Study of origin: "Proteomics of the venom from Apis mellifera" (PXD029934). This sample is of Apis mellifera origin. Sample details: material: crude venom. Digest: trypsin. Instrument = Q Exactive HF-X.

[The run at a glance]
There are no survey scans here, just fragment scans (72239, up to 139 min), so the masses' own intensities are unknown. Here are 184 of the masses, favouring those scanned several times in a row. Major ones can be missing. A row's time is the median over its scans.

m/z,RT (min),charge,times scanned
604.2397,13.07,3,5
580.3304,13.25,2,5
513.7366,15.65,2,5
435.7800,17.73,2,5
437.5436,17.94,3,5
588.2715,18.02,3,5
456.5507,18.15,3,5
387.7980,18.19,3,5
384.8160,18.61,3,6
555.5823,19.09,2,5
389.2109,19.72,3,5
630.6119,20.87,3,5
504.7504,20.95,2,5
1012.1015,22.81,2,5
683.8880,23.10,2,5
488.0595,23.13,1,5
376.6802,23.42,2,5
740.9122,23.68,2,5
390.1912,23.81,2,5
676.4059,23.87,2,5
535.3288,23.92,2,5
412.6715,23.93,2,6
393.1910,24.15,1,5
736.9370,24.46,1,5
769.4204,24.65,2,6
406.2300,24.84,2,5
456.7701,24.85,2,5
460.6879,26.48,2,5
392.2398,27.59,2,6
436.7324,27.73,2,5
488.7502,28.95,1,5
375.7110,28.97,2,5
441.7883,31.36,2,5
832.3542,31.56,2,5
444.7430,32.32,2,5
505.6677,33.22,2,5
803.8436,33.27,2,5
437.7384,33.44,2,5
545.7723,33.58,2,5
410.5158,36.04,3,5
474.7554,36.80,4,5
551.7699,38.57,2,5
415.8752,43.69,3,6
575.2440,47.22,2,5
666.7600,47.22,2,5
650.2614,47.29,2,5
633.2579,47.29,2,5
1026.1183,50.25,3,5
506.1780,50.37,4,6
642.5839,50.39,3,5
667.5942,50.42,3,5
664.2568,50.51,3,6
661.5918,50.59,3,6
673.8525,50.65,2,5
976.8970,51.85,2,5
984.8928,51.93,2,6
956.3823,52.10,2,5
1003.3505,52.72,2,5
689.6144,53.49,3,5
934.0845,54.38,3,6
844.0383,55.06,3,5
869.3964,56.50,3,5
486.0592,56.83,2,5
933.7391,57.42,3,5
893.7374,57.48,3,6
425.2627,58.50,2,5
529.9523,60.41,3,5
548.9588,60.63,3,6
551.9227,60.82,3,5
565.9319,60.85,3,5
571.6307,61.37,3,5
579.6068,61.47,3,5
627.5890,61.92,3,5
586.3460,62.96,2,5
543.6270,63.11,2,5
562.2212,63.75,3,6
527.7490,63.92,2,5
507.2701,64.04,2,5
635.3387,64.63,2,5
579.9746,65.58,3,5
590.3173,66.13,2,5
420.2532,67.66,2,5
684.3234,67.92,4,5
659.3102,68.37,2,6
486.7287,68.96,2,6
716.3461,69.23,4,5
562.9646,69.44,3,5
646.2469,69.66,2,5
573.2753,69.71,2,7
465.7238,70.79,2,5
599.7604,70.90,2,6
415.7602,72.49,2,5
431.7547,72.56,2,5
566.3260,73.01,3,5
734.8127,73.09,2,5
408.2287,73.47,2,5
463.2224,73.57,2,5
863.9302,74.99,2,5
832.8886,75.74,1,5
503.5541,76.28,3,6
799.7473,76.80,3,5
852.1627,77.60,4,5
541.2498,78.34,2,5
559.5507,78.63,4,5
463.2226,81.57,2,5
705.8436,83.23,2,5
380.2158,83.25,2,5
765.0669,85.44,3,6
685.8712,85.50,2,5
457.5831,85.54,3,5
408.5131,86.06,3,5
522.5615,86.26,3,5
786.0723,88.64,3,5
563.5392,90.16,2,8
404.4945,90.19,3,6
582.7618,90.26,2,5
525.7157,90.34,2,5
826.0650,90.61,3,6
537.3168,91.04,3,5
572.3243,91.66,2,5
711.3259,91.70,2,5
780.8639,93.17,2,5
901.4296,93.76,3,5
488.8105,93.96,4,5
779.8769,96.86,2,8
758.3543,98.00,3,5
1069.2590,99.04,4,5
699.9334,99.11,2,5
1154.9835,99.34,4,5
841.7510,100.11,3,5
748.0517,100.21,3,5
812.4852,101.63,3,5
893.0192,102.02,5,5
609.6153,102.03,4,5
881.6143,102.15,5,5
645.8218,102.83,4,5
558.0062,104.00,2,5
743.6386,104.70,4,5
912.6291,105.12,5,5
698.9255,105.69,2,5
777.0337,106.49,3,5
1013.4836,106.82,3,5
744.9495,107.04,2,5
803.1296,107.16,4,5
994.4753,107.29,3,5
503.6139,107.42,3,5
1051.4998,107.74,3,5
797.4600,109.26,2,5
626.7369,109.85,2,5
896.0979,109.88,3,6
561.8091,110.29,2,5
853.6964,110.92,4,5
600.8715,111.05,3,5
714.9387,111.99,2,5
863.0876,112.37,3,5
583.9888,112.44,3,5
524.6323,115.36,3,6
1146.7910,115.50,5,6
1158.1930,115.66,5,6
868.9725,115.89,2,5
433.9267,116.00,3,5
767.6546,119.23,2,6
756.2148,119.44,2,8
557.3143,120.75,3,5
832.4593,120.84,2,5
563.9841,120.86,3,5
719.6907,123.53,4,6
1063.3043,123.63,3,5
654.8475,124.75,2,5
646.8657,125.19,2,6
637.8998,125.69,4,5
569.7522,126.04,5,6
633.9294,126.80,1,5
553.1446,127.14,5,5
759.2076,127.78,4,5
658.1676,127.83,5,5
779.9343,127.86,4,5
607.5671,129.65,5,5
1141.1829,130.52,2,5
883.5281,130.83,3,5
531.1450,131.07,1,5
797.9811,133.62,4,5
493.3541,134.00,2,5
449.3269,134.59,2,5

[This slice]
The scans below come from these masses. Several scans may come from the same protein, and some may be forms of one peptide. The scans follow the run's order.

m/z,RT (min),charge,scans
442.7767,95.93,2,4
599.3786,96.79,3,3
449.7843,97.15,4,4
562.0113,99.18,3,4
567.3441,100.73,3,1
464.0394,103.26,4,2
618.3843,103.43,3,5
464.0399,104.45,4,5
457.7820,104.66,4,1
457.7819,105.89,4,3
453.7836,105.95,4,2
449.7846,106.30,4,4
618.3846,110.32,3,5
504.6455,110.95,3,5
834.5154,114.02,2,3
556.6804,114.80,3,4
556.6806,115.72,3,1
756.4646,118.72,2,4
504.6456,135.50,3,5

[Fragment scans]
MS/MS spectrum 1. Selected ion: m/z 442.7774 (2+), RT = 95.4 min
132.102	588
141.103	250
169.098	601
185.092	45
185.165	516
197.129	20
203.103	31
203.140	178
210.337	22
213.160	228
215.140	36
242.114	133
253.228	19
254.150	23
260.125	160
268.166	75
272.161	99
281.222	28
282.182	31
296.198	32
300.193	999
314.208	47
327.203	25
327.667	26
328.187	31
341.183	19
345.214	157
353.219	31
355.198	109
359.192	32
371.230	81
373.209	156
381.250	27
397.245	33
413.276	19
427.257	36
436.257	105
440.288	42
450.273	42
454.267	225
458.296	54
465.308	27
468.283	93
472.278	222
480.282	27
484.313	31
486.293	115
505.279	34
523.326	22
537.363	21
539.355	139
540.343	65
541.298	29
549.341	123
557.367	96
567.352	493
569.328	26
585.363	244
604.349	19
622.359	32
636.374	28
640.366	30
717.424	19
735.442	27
Candidate: VLTTGLPAL (0.98)
Marked peaks:
- y1, 132.102
- int PA-CO, 141.103
- int PA, 169.098
- int TT-H2O, 185.092
- a2, 185.165
- int LT-H2O, 197.129
- int TT, 203.103
- y2, 203.140
- b2, 213.160
- int LT, 215.140
- int TTG-H2O, 242.114
- int TGL-H2O, 254.150
- int TTG, 260.125
- int GLP, 268.166
- int TGL, 272.161
- y3-H2O, 282.182
- b3-H2O, 296.198
- y3, 300.193
- b3, 314.208
- int LTTG, 373.209
- b4-H2O, 397.245
- y4, 413.276
- b5-H2O, 454.267
- b5, 472.278
- a6, 557.367
- b6-H2O, 567.352
- b6, 585.363
- b8-H2O, 735.442

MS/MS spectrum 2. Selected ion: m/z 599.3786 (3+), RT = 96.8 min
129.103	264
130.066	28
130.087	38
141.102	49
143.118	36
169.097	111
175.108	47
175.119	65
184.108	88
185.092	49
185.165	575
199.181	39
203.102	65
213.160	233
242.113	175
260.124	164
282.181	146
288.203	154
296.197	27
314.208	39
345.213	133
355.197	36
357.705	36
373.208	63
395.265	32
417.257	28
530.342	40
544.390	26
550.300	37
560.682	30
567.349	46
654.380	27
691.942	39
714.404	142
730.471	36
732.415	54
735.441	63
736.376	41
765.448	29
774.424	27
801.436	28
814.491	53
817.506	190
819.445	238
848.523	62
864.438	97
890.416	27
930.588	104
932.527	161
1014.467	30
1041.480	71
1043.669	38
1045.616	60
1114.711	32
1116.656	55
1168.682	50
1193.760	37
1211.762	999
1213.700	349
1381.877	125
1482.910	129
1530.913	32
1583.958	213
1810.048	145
Compared with scan 1, the neutral mass is about 911.57 Da heavier. Recurring here: scan 1's b2 and b3. Shifted by that mass: scan 1's y1 to 1043.669 (y8 here), y2 to 1114.711 (y9 here), y3 to 1211.762 (y10 here).
Candidate: VLTTGLPALISWIKRK (0.99)
Marked peaks:
- y1-H2O, 129.103
- y1-NH3, 130.087
- int PA-CO, 141.102
- int PA, 169.097
- int TT-CO, 175.108
- int TT-H2O, 185.092
- a2, 185.165
- int TT, 203.102
- b2, 213.160
- int TTG-H2O, 242.113
- int TTG, 260.124
- int LPA, 282.181
- b3-H2O, 296.197
- b3, 314.208
- int LTTG, 373.208
- int LPAL, 395.265
- y4, 544.390
- b6-H2O, 567.349
- y5, 730.471
- b8-H2O, 735.441
- y6, 817.506
- b9-H2O, 848.523
- y7, 930.588
- y8, 1043.669
- y9, 1114.711
- y10-H2O, 1193.760
- y10, 1211.762
- y12, 1381.877
- y13, 1482.910
- y14, 1583.958

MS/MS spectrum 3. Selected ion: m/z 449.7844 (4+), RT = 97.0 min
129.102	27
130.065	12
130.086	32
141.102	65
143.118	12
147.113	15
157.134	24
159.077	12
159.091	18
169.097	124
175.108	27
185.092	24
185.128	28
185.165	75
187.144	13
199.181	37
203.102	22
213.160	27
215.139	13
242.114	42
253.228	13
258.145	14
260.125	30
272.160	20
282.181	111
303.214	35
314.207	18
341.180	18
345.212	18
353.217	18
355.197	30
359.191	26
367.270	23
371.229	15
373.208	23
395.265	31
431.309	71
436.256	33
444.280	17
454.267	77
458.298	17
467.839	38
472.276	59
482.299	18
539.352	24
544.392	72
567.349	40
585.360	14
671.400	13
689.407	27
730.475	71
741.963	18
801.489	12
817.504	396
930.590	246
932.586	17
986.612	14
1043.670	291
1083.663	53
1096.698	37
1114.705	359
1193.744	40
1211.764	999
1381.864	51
The same neutral mass as scan 2, at another charge and at about the same time. Shared peaks include that scan's y4, y5, y6, y7, y8, y9, y10 and y12.
Candidate: VLTTGLPALISWIKRK (0.99)
Marked peaks:
- y1-H2O, 129.102
- y1-NH3, 130.086
- int PA-CO, 141.102
- y1, 147.113
- int AL-CO, 157.134
- int TG, 159.077
- immonium W, 159.091
- int PA, 169.097
- int TT-CO, 175.108
- int TT-H2O, 185.092
- int AL, 185.128
- a2, 185.165
- int LT-CO, 187.144
- int TT, 203.102
- b2, 213.160
- int LT, 215.139
- int TTG-H2O, 242.114
- int TTG, 260.125
- int TGL, 272.160
- int LPA, 282.181
- y2, 303.214
- b3, 314.207
- int LTTG, 373.208
- int LPAL, 395.265
- y3, 431.309
- a5, 444.280
- b5-H2O, 454.267
- b5, 472.276
- int PALIS, 482.299
- y4, 544.392
- b6-H2O, 567.349
- b6, 585.360
- y5, 730.475
- y13(2+), 741.963
- y6, 817.504
- y7, 930.590
- y8, 1043.670
- y9-H2O, 1096.698
- y9, 1114.705
- y10-H2O, 1193.744
- y10, 1211.764
- y12, 1381.864

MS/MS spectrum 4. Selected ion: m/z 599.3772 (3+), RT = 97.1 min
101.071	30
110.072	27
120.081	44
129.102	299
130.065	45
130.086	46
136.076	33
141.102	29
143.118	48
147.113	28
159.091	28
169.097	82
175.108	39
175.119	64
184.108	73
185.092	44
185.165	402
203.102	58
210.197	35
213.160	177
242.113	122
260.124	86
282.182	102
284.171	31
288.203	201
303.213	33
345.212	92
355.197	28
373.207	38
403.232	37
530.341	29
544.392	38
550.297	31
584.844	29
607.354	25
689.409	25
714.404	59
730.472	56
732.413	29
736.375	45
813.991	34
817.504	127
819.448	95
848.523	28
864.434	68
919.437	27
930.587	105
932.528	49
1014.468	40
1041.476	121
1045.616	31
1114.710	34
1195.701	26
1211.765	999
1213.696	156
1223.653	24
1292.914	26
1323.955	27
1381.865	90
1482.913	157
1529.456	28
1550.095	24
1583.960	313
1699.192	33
The same neutral mass as scan 3, in a different charge state and at about the same time. Shared peaks include that scan's y2, y4, y5, y6, y7, y9, y10 and y12.
Candidate: VLTTGLPALISWIKRK (0.99)
Marked peaks:
- y1-H2O, 129.102
- y1-NH3, 130.086
- int PA-CO, 141.102
- y1, 147.113
- immonium W, 159.091
- int PA, 169.097
- int TT-CO, 175.108
- int TT-H2O, 185.092
- a2, 185.165
- int TT, 203.102
- b2, 213.160
- int TTG-H2O, 242.113
- int TTG, 260.124
- int LPA, 282.182
- y2, 303.213
- int LTTG, 373.207
- y4, 544.392
- y5, 730.472
- y6, 817.504
- b9-H2O, 848.523
- y7, 930.587
- y9, 1114.710
- y10, 1211.765
- y12, 1381.865
- y13, 1482.913
- y14, 1583.960

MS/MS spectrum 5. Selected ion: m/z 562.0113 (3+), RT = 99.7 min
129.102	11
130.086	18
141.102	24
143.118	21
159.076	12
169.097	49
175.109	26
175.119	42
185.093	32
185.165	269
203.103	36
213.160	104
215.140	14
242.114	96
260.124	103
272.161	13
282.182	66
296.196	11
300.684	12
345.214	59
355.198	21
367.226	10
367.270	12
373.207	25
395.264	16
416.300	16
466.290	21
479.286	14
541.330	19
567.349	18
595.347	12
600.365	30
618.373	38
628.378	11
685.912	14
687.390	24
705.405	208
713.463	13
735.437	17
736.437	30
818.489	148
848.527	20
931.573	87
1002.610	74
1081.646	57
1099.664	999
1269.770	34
Relative to scan 3, the neutral mass is about 112.10 Da lighter. Shared peaks include that scan's b2. Shifted by that mass: scan 3's y5 to 618.373 (y4 here), y6 to 705.405 (y5 here), y7 to 818.489 (y6 here), y8 to 931.573 (y7 here), y9 to 1002.610 (y8 here).
Candidate: VLTTGLPALISW(+15.99)IKR (0.90)
Marked peaks:
- int PA-CO, 141.102
- int TG, 159.076
- int PA, 169.097
- int TT-CO, 175.109
- y1, 175.119
- int TT-H2O, 185.093
- a2, 185.165
- int TT, 203.103
- b2, 213.160
- int LT, 215.140
- int TTG-H2O, 242.114
- int TTG, 260.124
- int TGL, 272.161
- int LPA, 282.182
- b3-H2O, 296.196
- int LTTG, 373.207
- int LPAL, 395.264
- y3, 416.300
- y7(2+), 466.290
- y9-H2O(2+), 541.330
- b6-H2O, 567.349
- y4-H2O, 600.365
- y4, 618.373
- y12(2+), 685.912
- y5-H2O, 687.390
- y5, 705.405
- b8-H2O, 735.437
- y13(2+), 736.437
- y6, 818.489
- b9-H2O, 848.527
- y7, 931.573
- y8, 1002.610
- y9-H2O, 1081.646
- y9, 1099.664
- y11, 1269.770

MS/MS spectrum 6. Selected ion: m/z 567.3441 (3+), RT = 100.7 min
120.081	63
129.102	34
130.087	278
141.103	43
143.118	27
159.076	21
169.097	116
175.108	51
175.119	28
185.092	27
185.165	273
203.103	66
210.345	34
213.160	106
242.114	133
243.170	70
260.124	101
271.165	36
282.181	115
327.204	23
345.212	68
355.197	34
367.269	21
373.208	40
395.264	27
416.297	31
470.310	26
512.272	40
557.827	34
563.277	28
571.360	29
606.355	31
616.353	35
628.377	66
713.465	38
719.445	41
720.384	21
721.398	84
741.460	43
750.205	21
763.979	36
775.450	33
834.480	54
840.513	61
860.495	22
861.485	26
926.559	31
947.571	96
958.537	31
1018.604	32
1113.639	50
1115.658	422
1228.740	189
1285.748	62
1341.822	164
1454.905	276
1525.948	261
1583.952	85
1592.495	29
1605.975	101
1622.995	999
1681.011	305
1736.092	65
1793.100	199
Relative to scan 5, the neutral mass is about 16.00 Da heavier. Shared peaks include that scan's b2, y1 and y3. Moved by the same mass: scan 5's y5 to 721.398, y6 to 834.480, y7 to 947.571, y8 to 1018.604, y9 to 1115.658.
Candidate: VLTTGLPALISW(+31.99)IKR (0.90)
Marked peaks:
- y1, 175.119
- a2, 185.165
- b2, 213.160
- int TTG-H2O, 242.114
- int TTG, 260.124
- int LPA, 282.181
- int LTTG, 373.208
- int LPAL, 395.264
- y3, 416.297
- y10-NH3(2+), 606.355
- y4-H2O, 616.353
- y5, 721.398
- y6, 834.480
- y7, 947.571
- y8, 1018.604
- y9, 1115.658
- y10, 1228.740

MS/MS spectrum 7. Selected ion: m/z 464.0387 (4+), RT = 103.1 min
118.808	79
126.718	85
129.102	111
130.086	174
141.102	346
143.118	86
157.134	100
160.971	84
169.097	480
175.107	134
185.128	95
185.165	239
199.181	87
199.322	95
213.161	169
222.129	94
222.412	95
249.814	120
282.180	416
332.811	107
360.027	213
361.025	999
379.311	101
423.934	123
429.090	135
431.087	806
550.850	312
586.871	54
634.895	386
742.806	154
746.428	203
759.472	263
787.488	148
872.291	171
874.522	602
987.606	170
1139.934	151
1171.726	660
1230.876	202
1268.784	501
Candidate: VLTTGLPALISWIK(+57.02)RK (0.35); alternatively another sequence or form (0.65)
Marked peaks:
- y1-H2O, 129.102
- y1-NH3, 130.086
- a2, 185.165
- b2, 213.161
- int LPA, 282.180
- y8(2+), 550.850
- y10(2+), 634.895
- y5, 787.488
- y6, 874.522
- y7, 987.606
- y9, 1171.726
- y10, 1268.784

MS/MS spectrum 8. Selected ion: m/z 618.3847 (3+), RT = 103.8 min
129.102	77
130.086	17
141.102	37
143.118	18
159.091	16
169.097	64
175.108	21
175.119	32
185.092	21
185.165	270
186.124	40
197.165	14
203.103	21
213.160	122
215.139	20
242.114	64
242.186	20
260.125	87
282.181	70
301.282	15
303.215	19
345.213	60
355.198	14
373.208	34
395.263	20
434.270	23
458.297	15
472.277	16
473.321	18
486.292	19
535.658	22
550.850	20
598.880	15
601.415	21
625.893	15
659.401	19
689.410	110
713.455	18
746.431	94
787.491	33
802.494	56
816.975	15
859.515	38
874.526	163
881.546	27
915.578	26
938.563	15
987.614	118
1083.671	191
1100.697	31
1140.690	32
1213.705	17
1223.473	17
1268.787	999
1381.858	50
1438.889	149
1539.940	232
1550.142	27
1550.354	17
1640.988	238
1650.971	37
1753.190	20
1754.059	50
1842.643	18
Relative to scan 2, the neutral mass is about 57.02 Da heavier. Recurring here: scan 2's b2. Moved by the same mass: scan 2's y4 to 601.415, y5 to 787.491, y6 to 874.526, y7 to 987.614, y8 to 1100.697.
Candidate: VLTTGLPALISWIK(+57.02)RK (0.75); alternatively another sequence or form (0.25)
Marked peaks:
- y1-H2O, 129.102
- y1-NH3, 130.086
- int PA-CO, 141.102
- immonium W, 159.091
- int PA, 169.097
- int TT-CO, 175.108
- int TT-H2O, 185.092
- a2, 185.165
- int TT, 203.103
- b2, 213.160
- int LT, 215.139
- int TTG-H2O, 242.114
- int TTG, 260.125
- int LPA, 282.181
- y2, 303.215
- int LTTG, 373.208
- int LPAL, 395.263
- b5, 472.277
- y8(2+), 550.850
- y4, 601.415
- y10-H2O(2+), 625.893
- y5, 787.491
- y6, 874.526
- y7, 987.614
- y8-NH3, 1083.671
- y8, 1100.697
- y10, 1268.787
- y11, 1381.858
- y12, 1438.889
- y13, 1539.940
- y14, 1640.988
- y15, 1754.059

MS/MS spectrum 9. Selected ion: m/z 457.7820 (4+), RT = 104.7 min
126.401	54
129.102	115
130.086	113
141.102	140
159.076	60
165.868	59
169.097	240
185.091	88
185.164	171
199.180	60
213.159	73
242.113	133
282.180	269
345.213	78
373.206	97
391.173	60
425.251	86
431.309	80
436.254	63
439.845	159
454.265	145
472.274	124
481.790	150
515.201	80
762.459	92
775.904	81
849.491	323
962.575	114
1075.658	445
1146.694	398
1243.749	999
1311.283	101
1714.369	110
Against scan 2, the neutral mass is about 31.98 Da heavier. Shared peaks include that scan's b2. Moved by the same mass: scan 2's y5 to 762.459, y6 to 849.491, y7 to 962.575, y8 to 1075.658, y9 to 1146.694.
Candidate: VLTTGLPALISW(+31.99)IKRK (0.85); alternatively another sequence or form (0.15)
Marked peaks:
- y1-H2O, 129.102
- y1-NH3, 130.086
- int PA-CO, 141.102
- int TG, 159.076
- int PA, 169.097
- a2, 185.164
- b2, 213.159
- int LPA, 282.180
- int LTTG, 373.206
- y6(2+), 425.251
- y3, 431.309
- b5-H2O, 454.265
- b5, 472.274
- y7(2+), 481.790
- y5, 762.459
- y6, 849.491
- y7, 962.575
- y8, 1075.658
- y9, 1146.694
- y10, 1243.749

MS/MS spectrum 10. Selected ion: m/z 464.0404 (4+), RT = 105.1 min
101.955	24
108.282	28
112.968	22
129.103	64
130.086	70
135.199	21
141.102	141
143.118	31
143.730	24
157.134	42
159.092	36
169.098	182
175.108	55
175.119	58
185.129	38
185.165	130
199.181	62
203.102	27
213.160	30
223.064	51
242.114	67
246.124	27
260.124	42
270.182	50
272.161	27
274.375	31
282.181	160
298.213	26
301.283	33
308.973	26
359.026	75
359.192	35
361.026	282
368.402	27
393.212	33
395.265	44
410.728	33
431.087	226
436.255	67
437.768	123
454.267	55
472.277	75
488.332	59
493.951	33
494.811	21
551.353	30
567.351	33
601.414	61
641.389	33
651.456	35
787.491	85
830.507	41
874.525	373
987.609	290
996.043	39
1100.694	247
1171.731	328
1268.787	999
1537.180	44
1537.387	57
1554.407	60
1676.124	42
Compared with scan 2, this peptide measures about 57.02 Da heavier. The peaks in common include scan 2's b2. Moved by the same mass: scan 2's y4 to 601.414, y5 to 787.491, y6 to 874.525, y7 to 987.609, y8 to 1100.694.
Candidate: VLTTGLPALISWIK(+57.02)RK (0.75); alternatively another sequence or form (0.25)
Marked peaks:
- y1-H2O, 129.103
- y1-NH3, 130.086
- int PA-CO, 141.102
- int AL-CO, 157.134
- immonium W, 159.092
- int PA, 169.098
- int TT-CO, 175.108
- int AL, 185.129
- a2, 185.165
- int TT, 203.102
- b2, 213.160
- int TTG-H2O, 242.114
- int TTG, 260.124
- int TGL, 272.161
- int LPA, 282.181
- int ALI, 298.213
- int LPAL, 395.265
- y6(2+), 437.768
- b5-H2O, 454.267
- b5, 472.277
- y3, 488.332
- b6-H2O, 567.351
- y4, 601.414
- int WIK(+57.02)R, 641.389
- y5, 787.491
- y6, 874.525
- y7, 987.609
- y8, 1100.694
- y9, 1171.731
- y10, 1268.787

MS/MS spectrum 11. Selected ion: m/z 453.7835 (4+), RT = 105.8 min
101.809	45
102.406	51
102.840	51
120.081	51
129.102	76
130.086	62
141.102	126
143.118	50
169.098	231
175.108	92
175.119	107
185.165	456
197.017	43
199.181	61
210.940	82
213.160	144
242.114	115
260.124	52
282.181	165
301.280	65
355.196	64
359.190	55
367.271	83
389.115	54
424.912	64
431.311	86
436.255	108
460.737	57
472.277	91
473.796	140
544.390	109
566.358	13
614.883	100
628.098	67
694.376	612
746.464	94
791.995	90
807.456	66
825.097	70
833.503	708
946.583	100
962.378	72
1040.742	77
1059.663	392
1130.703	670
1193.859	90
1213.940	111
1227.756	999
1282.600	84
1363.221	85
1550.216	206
Compared with scan 2, this peptide measures about 15.99 Da heavier. Shared peaks include that scan's b2 and y4. Moved by the same mass: that scan's y5 to 746.464, y6 to 833.503, y7 to 946.583, y8 to 1059.663, y9 to 1130.703.
Candidate: VLTTGLPALISW(+15.99)IKRK (0.75); alternatively another sequence or form (0.25)
Marked peaks:
- y1-H2O, 129.102
- y1-NH3, 130.086
- int PA-CO, 141.102
- int PA, 169.098
- a2, 185.165
- b2, 213.160
- int TTG-H2O, 242.114
- int TTG, 260.124
- int LPA, 282.181
- y3, 431.311
- b5, 472.277
- y7(2+), 473.796
- y4, 544.390
- y5, 746.464
- y6, 833.503
- y7, 946.583
- y8, 1059.663
- y9, 1130.703
- y10, 1227.756

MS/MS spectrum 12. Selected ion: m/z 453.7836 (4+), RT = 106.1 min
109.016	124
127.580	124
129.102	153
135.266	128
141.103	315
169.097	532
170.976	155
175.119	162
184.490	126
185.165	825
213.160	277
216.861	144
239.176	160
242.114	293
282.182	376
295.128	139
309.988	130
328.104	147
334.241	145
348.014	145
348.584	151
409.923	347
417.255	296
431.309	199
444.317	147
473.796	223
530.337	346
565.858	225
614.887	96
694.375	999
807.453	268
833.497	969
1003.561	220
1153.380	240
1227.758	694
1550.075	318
Candidate: VLTTGLPALISW(+15.99)IKRK (0.40); alternatively another sequence or form (0.60)
Marked peaks:
- y1-H2O, 129.102
- int PA-CO, 141.103
- int PA, 169.097
- a2, 185.165
- b2, 213.160
- int LPA, 282.182
- y10(3+), 409.923
- y6(2+), 417.255
- y3, 431.309
- y7(2+), 473.796
- y8(2+), 530.337
- y9(2+), 565.858
- y6, 833.497
- y10, 1227.758

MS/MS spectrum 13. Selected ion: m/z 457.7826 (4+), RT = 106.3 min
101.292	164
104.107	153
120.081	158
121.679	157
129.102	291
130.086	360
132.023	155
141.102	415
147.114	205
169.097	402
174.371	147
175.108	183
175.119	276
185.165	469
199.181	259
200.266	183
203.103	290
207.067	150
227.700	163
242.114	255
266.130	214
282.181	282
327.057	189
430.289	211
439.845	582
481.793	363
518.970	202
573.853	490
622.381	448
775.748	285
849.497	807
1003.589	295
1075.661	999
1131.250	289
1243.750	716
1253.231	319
Candidate: VLTTGLPALISW(+31.99)IKRK (0.35); alternatively another sequence or form (0.65)
Marked peaks:
- y1-H2O, 129.102
- y1-NH3, 130.086
- int PA-CO, 141.102
- y1, 147.114
- int PA, 169.097
- int TT-CO, 175.108
- a2, 185.165
- int TT, 203.103
- int LPA, 282.181
- y7(2+), 481.793
- y9(2+), 573.853
- y10(2+), 622.381
- y6, 849.497
- y8, 1075.661
- y10, 1243.750

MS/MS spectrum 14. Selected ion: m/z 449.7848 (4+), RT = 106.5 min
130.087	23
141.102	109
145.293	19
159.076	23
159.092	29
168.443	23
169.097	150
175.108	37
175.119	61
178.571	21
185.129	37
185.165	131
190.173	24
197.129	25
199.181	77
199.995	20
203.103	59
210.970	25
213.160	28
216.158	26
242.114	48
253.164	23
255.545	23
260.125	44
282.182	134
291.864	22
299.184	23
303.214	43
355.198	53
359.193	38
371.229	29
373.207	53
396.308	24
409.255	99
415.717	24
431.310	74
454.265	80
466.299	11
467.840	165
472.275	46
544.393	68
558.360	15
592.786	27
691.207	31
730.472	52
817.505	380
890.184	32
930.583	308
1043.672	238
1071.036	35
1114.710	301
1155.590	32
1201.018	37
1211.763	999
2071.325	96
Same neutral mass as scan 4, in a different charge state, but 9 min later. Recurring here: that scan's b2, y2, y4, y5, y6, y7, y9 and y10.
Candidate: VLTTGLPALISWIKRK (0.99)
Marked peaks:
- y1-NH3, 130.087
- int PA-CO, 141.102
- int TG, 159.076
- immonium W, 159.092
- int PA, 169.097
- int TT-CO, 175.108
- int AL, 185.129
- a2, 185.165
- int TT, 203.103
- b2, 213.160
- y3(2+), 216.158
- int TTG-H2O, 242.114
- int TTG, 260.125
- int LPA, 282.182
- y2, 303.214
- int LTTG, 373.207
- y6(2+), 409.255
- y3, 431.310
- b5-H2O, 454.265
- b5, 472.275
- y4, 544.393
- y5, 730.472
- y6, 817.505
- y7, 930.583
- y8, 1043.672
- y9, 1114.710
- y10, 1211.763

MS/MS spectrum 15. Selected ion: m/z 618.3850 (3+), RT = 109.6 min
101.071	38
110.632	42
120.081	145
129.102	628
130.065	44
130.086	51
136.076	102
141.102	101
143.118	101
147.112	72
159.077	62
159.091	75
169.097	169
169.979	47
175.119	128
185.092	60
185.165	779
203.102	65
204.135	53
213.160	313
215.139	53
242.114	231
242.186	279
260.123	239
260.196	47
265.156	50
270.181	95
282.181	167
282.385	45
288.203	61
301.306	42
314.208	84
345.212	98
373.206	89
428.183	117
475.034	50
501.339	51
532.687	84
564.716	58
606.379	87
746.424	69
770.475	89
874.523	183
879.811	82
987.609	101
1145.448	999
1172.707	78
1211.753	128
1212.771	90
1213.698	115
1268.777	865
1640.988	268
Candidate: VLTTGLPALISWIK(+57.02)RK (0.35); alternatively another sequence or form (0.65)
Marked peaks:
- y1-H2O, 129.102
- y1-NH3, 130.086
- y1, 147.112
- immonium W, 159.091
- a2, 185.165
- b2, 213.160
- int TTG-H2O, 242.114
- int TTG, 260.123
- int LPA, 282.181
- b3, 314.208
- int LTTG, 373.206
- y13(2+), 770.475
- y6, 874.523
- y7, 987.609
- y10, 1268.777
- y14, 1640.988

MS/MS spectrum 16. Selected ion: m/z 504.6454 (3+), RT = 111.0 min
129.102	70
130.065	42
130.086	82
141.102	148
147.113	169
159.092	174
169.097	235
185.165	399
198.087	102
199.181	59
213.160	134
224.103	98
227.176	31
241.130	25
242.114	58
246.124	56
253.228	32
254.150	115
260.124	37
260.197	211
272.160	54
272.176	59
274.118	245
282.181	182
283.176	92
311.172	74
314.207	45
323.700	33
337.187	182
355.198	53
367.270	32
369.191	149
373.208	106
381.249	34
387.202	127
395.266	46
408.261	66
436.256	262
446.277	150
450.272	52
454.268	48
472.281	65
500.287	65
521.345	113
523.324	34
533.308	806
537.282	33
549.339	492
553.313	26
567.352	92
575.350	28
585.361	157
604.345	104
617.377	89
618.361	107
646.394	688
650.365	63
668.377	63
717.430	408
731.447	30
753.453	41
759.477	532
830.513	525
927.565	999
Relative to scan 3, this peptide measures about 284.19 Da lighter. Shared peaks include that scan's b2, b3, b5, b6 and y1. Shifted by that mass: scan 3's y4 to 260.197 (y2 here), y5 to 446.277 (y3 here), y6 to 533.308 (y4 here), y7 to 646.394 (y5 here), y8 to 759.477 (y6 here).
Candidate: VLTTGLPALISWIK (0.99)
Marked peaks:
- y1-H2O, 129.102
- y1-NH3, 130.086
- int PA-CO, 141.102
- y1, 147.113
- immonium W, 159.092
- int PA, 169.097
- a2, 185.165
- int LI-CO, 199.181
- b2, 213.160
- int LI, 227.176
- int TTG-H2O, 242.114
- int SW-CO, 246.124
- int TGL-H2O, 254.150
- int TTG, 260.124
- y2, 260.197
- int TGL, 272.160
- int SW, 274.118
- int LPA, 282.181
- b3, 314.207
- y5(2+), 323.700
- int ISW-H2O, 369.191
- int LTTG, 373.208
- int ISW, 387.202
- int LPAL, 395.266
- y3, 446.277
- b5-H2O, 454.268
- b5, 472.281
- int LISW, 500.287
- y4, 533.308
- y10(2+), 549.339
- b6-H2O, 567.352
- b6, 585.361
- y5, 646.394
- int PALISW, 668.377
- b8, 753.453
- y6, 759.477
- y7, 830.513
- y8, 927.565

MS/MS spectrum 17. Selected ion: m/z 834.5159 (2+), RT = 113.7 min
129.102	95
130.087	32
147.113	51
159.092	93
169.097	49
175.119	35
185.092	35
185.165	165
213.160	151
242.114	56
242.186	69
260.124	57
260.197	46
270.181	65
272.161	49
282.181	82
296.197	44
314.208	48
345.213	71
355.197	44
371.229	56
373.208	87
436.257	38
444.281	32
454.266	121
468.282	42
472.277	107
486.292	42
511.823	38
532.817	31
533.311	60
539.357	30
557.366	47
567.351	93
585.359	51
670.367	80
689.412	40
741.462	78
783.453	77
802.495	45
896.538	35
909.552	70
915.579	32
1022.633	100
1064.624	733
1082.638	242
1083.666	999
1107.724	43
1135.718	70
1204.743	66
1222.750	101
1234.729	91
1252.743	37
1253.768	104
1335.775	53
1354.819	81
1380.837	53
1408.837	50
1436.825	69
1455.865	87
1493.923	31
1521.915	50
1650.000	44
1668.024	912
Relative to scan 5, this peptide measures about 15.99 Da lighter. Recurring here: scan 5's b2 and y1. Shifted by that mass: scan 5's y5 to 689.412, y6 to 802.495, y7 to 915.579, y9 to 1083.666, y11 to 1253.768.
Candidate: VLTTGLPALISWIKR (0.99)
Marked peaks:
- immonium W, 159.092
- y1, 175.119
- a2, 185.165
- b2, 213.160
- int TTG-H2O, 242.114
- int TTG, 260.124
- int TGL, 272.161
- int LPA, 282.181
- b3-H2O, 296.197
- b3, 314.208
- int LTTG, 373.208
- a5, 444.281
- b5-H2O, 454.266
- b5, 472.277
- a6, 557.366
- b6-H2O, 567.351
- b6, 585.359
- y5, 689.412
- y6, 802.495
- y7, 915.579
- y9, 1083.666
- b12-H2O, 1234.729
- b12, 1252.743
- y11, 1253.768
- y12, 1354.819
- y13, 1455.865
- b14, 1493.923
- p, 1668.024

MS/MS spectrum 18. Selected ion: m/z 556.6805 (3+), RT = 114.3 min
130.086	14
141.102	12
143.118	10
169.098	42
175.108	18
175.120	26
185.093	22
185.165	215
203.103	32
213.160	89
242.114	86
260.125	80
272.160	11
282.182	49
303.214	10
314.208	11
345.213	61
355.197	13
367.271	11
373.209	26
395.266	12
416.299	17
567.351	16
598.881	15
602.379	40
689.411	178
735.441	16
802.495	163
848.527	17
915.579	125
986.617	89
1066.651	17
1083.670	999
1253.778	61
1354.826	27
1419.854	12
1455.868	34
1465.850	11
The same neutral mass as scan 17, in a different charge state. Shared peaks include scan 17's y1, y5, y6, y7, y9, y11, y12 and y13.
Candidate: VLTTGLPALISWIKR (0.99)
Marked peaks:
- int PA-CO, 141.102
- int PA, 169.098
- int TT-CO, 175.108
- y1, 175.120
- int TT-H2O, 185.093
- a2, 185.165
- int TT, 203.103
- b2, 213.160
- int TTG-H2O, 242.114
- int TTG, 260.125
- int TGL, 272.160
- int LPA, 282.182
- y2, 303.214
- b3, 314.208
- y5(2+), 345.213
- int LTTG, 373.209
- int LPAL, 395.266
- y3, 416.299
- b6-H2O, 567.351
- y10(2+), 598.881
- y4, 602.379
- y5, 689.411
- b8-H2O, 735.441
- y6, 802.495
- b9-H2O, 848.527
- y7, 915.579
- y8, 986.617
- b11, 1066.651
- y9, 1083.670
- y11, 1253.778
- y12, 1354.826
- y13, 1455.868

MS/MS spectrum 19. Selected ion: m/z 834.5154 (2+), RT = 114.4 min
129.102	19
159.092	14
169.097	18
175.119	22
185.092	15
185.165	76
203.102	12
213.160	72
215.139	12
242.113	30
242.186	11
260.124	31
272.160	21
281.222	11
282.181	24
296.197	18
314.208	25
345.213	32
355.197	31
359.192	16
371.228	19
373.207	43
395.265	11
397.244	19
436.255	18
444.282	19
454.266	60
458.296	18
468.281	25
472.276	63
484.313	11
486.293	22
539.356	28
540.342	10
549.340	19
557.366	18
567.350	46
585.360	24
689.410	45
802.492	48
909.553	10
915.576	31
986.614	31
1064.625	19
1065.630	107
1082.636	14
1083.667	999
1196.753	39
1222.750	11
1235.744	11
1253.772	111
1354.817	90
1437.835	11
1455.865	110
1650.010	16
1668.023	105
Same precursor as scan 17. Shared peaks include scan 17's y1, y5, y6, y7, y9, y11, y12 and y13.
Candidate: VLTTGLPALISWIKR (0.99)
Marked peaks:
- immonium W, 159.092
- int PA, 169.097
- y1, 175.119
- int TT-H2O, 185.092
- a2, 185.165
- int TT, 203.102
- b2, 213.160
- int LT, 215.139
- int TTG-H2O, 242.113
- int IK, 242.186
- int TTG, 260.124
- int TGL, 272.160
- int LPA, 282.181
- b3-H2O, 296.197
- b3, 314.208
- int LTTG, 373.207
- int LPAL, 395.265
- b4-H2O, 397.244
- a5, 444.282
- b5-H2O, 454.266
- y7(2+), 458.296
- b5, 472.276
- a6, 557.366
- b6-H2O, 567.350
- b6, 585.360
- y5, 689.410
- y6, 802.492
- y7, 915.576
- y8, 986.614
- y9, 1083.667
- y10, 1196.753
- y11, 1253.772
- y12, 1354.817
- y13, 1455.865
- p, 1668.023

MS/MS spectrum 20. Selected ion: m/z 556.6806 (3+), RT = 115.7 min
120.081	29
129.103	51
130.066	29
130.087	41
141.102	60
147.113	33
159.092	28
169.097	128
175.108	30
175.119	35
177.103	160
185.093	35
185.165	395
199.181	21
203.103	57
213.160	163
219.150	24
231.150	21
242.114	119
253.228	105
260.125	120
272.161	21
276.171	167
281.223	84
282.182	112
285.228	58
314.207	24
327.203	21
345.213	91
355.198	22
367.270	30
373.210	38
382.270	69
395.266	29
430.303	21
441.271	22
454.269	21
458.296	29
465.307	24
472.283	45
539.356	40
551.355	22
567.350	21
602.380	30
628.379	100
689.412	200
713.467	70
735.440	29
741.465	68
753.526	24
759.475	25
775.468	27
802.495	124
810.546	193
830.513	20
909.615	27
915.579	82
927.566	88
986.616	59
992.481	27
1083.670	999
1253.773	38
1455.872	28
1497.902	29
The same precursor as scan 18. Shared peaks include scan 18's y4, y5, y6, y7, y8, y9, y11 and y13.
Candidate: VLTTGLPALISWIKR (0.99)
Marked peaks:
- int PA-CO, 141.102
- immonium W, 159.092
- int PA, 169.097
- int TT-CO, 175.108
- y1, 175.119
- int TT-H2O, 185.093
- a2, 185.165
- int TT, 203.103
- b2, 213.160
- int TTG-H2O, 242.114
- int TTG, 260.125
- int TGL, 272.161
- int LPA, 282.182
- b3, 314.207
- int LTTG, 373.210
- int LPAL, 395.266
- b5-H2O, 454.269
- y7(2+), 458.296
- b6-H2O, 567.350
- y4, 602.380
- y5, 689.412
- b8-H2O, 735.440
- y6, 802.495
- y7, 915.579
- y8, 986.616
- y9, 1083.670
- y11, 1253.773
- y13, 1455.872

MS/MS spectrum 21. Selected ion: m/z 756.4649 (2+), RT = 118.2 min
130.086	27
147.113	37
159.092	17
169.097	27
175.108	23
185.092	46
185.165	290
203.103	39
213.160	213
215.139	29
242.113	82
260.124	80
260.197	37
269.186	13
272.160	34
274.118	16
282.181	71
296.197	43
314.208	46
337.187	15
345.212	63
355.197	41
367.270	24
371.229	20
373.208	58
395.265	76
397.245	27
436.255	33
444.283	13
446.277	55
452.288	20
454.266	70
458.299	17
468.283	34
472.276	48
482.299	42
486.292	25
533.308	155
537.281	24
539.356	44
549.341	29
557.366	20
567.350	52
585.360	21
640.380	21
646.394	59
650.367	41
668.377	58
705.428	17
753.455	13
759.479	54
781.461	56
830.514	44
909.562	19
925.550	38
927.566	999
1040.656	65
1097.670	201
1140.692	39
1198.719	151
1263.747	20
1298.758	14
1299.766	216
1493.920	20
The same neutral mass as scan 16, in a different charge state, but 7 min later. The peaks in common include scan 16's y2, y3, y4, y5, y6, y7, y8 and y10(2+).
Candidate: VLTTGLPALISWIK (0.99)
Marked peaks:
- y1-NH3, 130.086
- y1, 147.113
- immonium W, 159.092
- int PA, 169.097
- int TT-CO, 175.108
- int TT-H2O, 185.092
- a2, 185.165
- int TT, 203.103
- b2, 213.160
- int LT, 215.139
- int TTG-H2O, 242.113
- int TTG, 260.124
- y2, 260.197
- int TGL, 272.160
- int SW, 274.118
- int LPA, 282.181
- b3-H2O, 296.197
- b3, 314.208
- int LTTG, 373.208
- int LPAL, 395.265
- b4-H2O, 397.245
- a5, 444.283
- y3, 446.277
- b5-H2O, 454.266
- b5, 472.276
- int PALIS, 482.299
- y4, 533.308
- y10(2+), 549.341
- a6, 557.366
- b6-H2O, 567.350
- b6, 585.360
- y5, 646.394
- int PALISW, 668.377
- b8, 753.455
- y6, 759.479
- y7, 830.514
- y8-H2O, 909.562
- y8, 927.566
- y9, 1040.656
- y10, 1097.670
- y11, 1198.719
- y12, 1299.766

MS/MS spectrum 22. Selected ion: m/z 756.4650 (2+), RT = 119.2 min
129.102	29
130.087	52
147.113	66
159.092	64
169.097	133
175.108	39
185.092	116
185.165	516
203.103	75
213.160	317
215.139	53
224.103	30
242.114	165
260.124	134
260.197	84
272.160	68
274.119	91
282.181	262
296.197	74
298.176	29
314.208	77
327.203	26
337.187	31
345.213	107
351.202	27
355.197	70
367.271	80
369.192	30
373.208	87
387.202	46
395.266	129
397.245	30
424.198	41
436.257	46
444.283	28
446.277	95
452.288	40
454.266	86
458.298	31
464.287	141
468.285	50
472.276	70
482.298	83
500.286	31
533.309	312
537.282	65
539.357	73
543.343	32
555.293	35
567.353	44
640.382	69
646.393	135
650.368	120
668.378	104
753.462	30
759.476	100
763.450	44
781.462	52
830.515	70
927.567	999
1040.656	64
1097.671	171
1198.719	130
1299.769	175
Same precursor as scan 21. Recurring here: that scan's y5, y6, y7, y8, y9, y10, y11 and y12.
Candidate: VLTTGLPALISWIK (0.99)
Marked peaks:
- y1-H2O, 129.102
- y1-NH3, 130.087
- y1, 147.113
- immonium W, 159.092
- int PA, 169.097
- int TT-CO, 175.108
- int TT-H2O, 185.092
- a2, 185.165
- int TT, 203.103
- b2, 213.160
- int LT, 215.139
- int TTG-H2O, 242.114
- int TTG, 260.124
- y2, 260.197
- int TGL, 272.160
- int SW, 274.119
- int LPA, 282.181
- b3-H2O, 296.197
- b3, 314.208
- int ISW-H2O, 369.192
- int LTTG, 373.208
- int ISW, 387.202
- int LPAL, 395.266
- b4-H2O, 397.245
- a5, 444.283
- y3, 446.277
- b5-H2O, 454.266
- y8(2+), 464.287
- b5, 472.276
- int PALIS, 482.298
- int LISW, 500.286
- y4, 533.309
- b6-H2O, 567.353
- y5, 646.393
- int PALISW, 668.378
- y6, 759.476
- y7, 830.515
- y8, 927.567
- y9, 1040.656
- y10, 1097.671
- y11, 1198.719
- y12, 1299.769

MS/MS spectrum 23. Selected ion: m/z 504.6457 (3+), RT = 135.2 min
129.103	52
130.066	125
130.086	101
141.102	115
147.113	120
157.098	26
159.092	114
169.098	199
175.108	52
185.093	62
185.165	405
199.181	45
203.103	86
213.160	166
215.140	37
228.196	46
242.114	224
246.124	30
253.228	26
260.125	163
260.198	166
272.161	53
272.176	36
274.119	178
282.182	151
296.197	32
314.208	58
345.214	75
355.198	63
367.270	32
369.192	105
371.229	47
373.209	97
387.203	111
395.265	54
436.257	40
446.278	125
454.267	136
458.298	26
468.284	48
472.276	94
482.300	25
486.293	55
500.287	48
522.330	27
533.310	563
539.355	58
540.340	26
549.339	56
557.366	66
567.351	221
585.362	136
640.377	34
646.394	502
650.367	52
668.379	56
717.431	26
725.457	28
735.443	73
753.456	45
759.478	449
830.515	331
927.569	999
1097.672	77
The same neutral mass as scan 21, at another charge, but 17 min later. The peaks in common include scan 21's y3, y4, y5, y6, y7, y8, y10 and y10(2+).
Candidate: VLTTGLPALISWIK (0.99)
Marked peaks:
- y1-H2O, 129.103
- y1-NH3, 130.086
- int PA-CO, 141.102
- y1, 147.113
- immonium W, 159.092
- int PA, 169.098
- int TT-CO, 175.108
- int TT-H2O, 185.093
- a2, 185.165
- int TT, 203.103
- b2, 213.160
- int LT, 215.140
- int TTG-H2O, 242.114
- int SW-CO, 246.124
- int TTG, 260.125
- y2, 260.198
- int TGL, 272.161
- int SW, 274.119
- int LPA, 282.182
- b3-H2O, 296.197
- b3, 314.208
- int ISW-H2O, 369.192
- int LTTG, 373.209
- int ISW, 387.203
- int LPAL, 395.265
- y3, 446.278
- b5-H2O, 454.267
- b5, 472.276
- int PALIS, 482.300
- int LISW, 500.287
- y4, 533.310
- y10-H2O(2+), 540.340
- y10(2+), 549.339
- a6, 557.366
- b6-H2O, 567.351
- b6, 585.362
- y5, 646.394
- int PALISW, 668.379
- a8, 725.457
- b8-H2O, 735.443
- b8, 753.456
- y6, 759.478
- y7, 830.515
- y8, 927.569
- y10, 1097.672

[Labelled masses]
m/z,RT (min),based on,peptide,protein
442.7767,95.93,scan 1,VLTTGLPAL,MELT
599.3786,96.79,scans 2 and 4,VLTTGLPALISWIKRK,MELT
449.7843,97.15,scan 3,VLTTGLPALISWIKRK,MELT
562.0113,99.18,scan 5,VLTTGLPALISW(+15.99)IKR,MELT
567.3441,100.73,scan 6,VLTTGLPALISW(+31.99)IKR,MELT
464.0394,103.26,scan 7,VLTTGLPALISWIK(+57.02)RK (only a guess),"MELT, if the peptide is right"
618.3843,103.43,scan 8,VLTTGLPALISWIK(+57.02)RK (uncertain),"MELT, if the peptide is right"
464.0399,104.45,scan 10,VLTTGLPALISWIK(+57.02)RK (uncertain),"MELT, if the peptide is right"
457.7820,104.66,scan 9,VLTTGLPALISW(+31.99)IKRK,MELT
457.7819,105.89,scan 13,VLTTGLPALISW(+31.99)IKRK (only a guess),"MELT, if the peptide is right"
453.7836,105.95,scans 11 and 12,VLTTGLPALISW(+15.99)IKRK (uncertain),"MELT, if the peptide is right"
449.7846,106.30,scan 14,VLTTGLPALISWIKRK,MELT
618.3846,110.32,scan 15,VLTTGLPALISWIK(+57.02)RK (only a guess),"MELT, if the peptide is right"
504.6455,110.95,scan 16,VLTTGLPALISWIK,MELT
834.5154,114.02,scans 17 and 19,VLTTGLPALISWIKR,MELT
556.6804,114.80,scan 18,VLTTGLPALISWIKR,MELT
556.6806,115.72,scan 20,VLTTGLPALISWIKR,MELT
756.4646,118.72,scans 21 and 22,VLTTGLPALISWIK,MELT
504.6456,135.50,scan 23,VLTTGLPALISWIK,MELT

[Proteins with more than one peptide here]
- Scans 1, 2, 3, 4, 5, 6, 9, 14, 16, 17, 18, 19, 20, 21, 22 and 23: 4 peptides of Melittin (MELT, P01501). These scans cover residues 51-66 of its 70 residues. Scans 7, 8, 10, 11, 12, 13 and 15 may belong here too.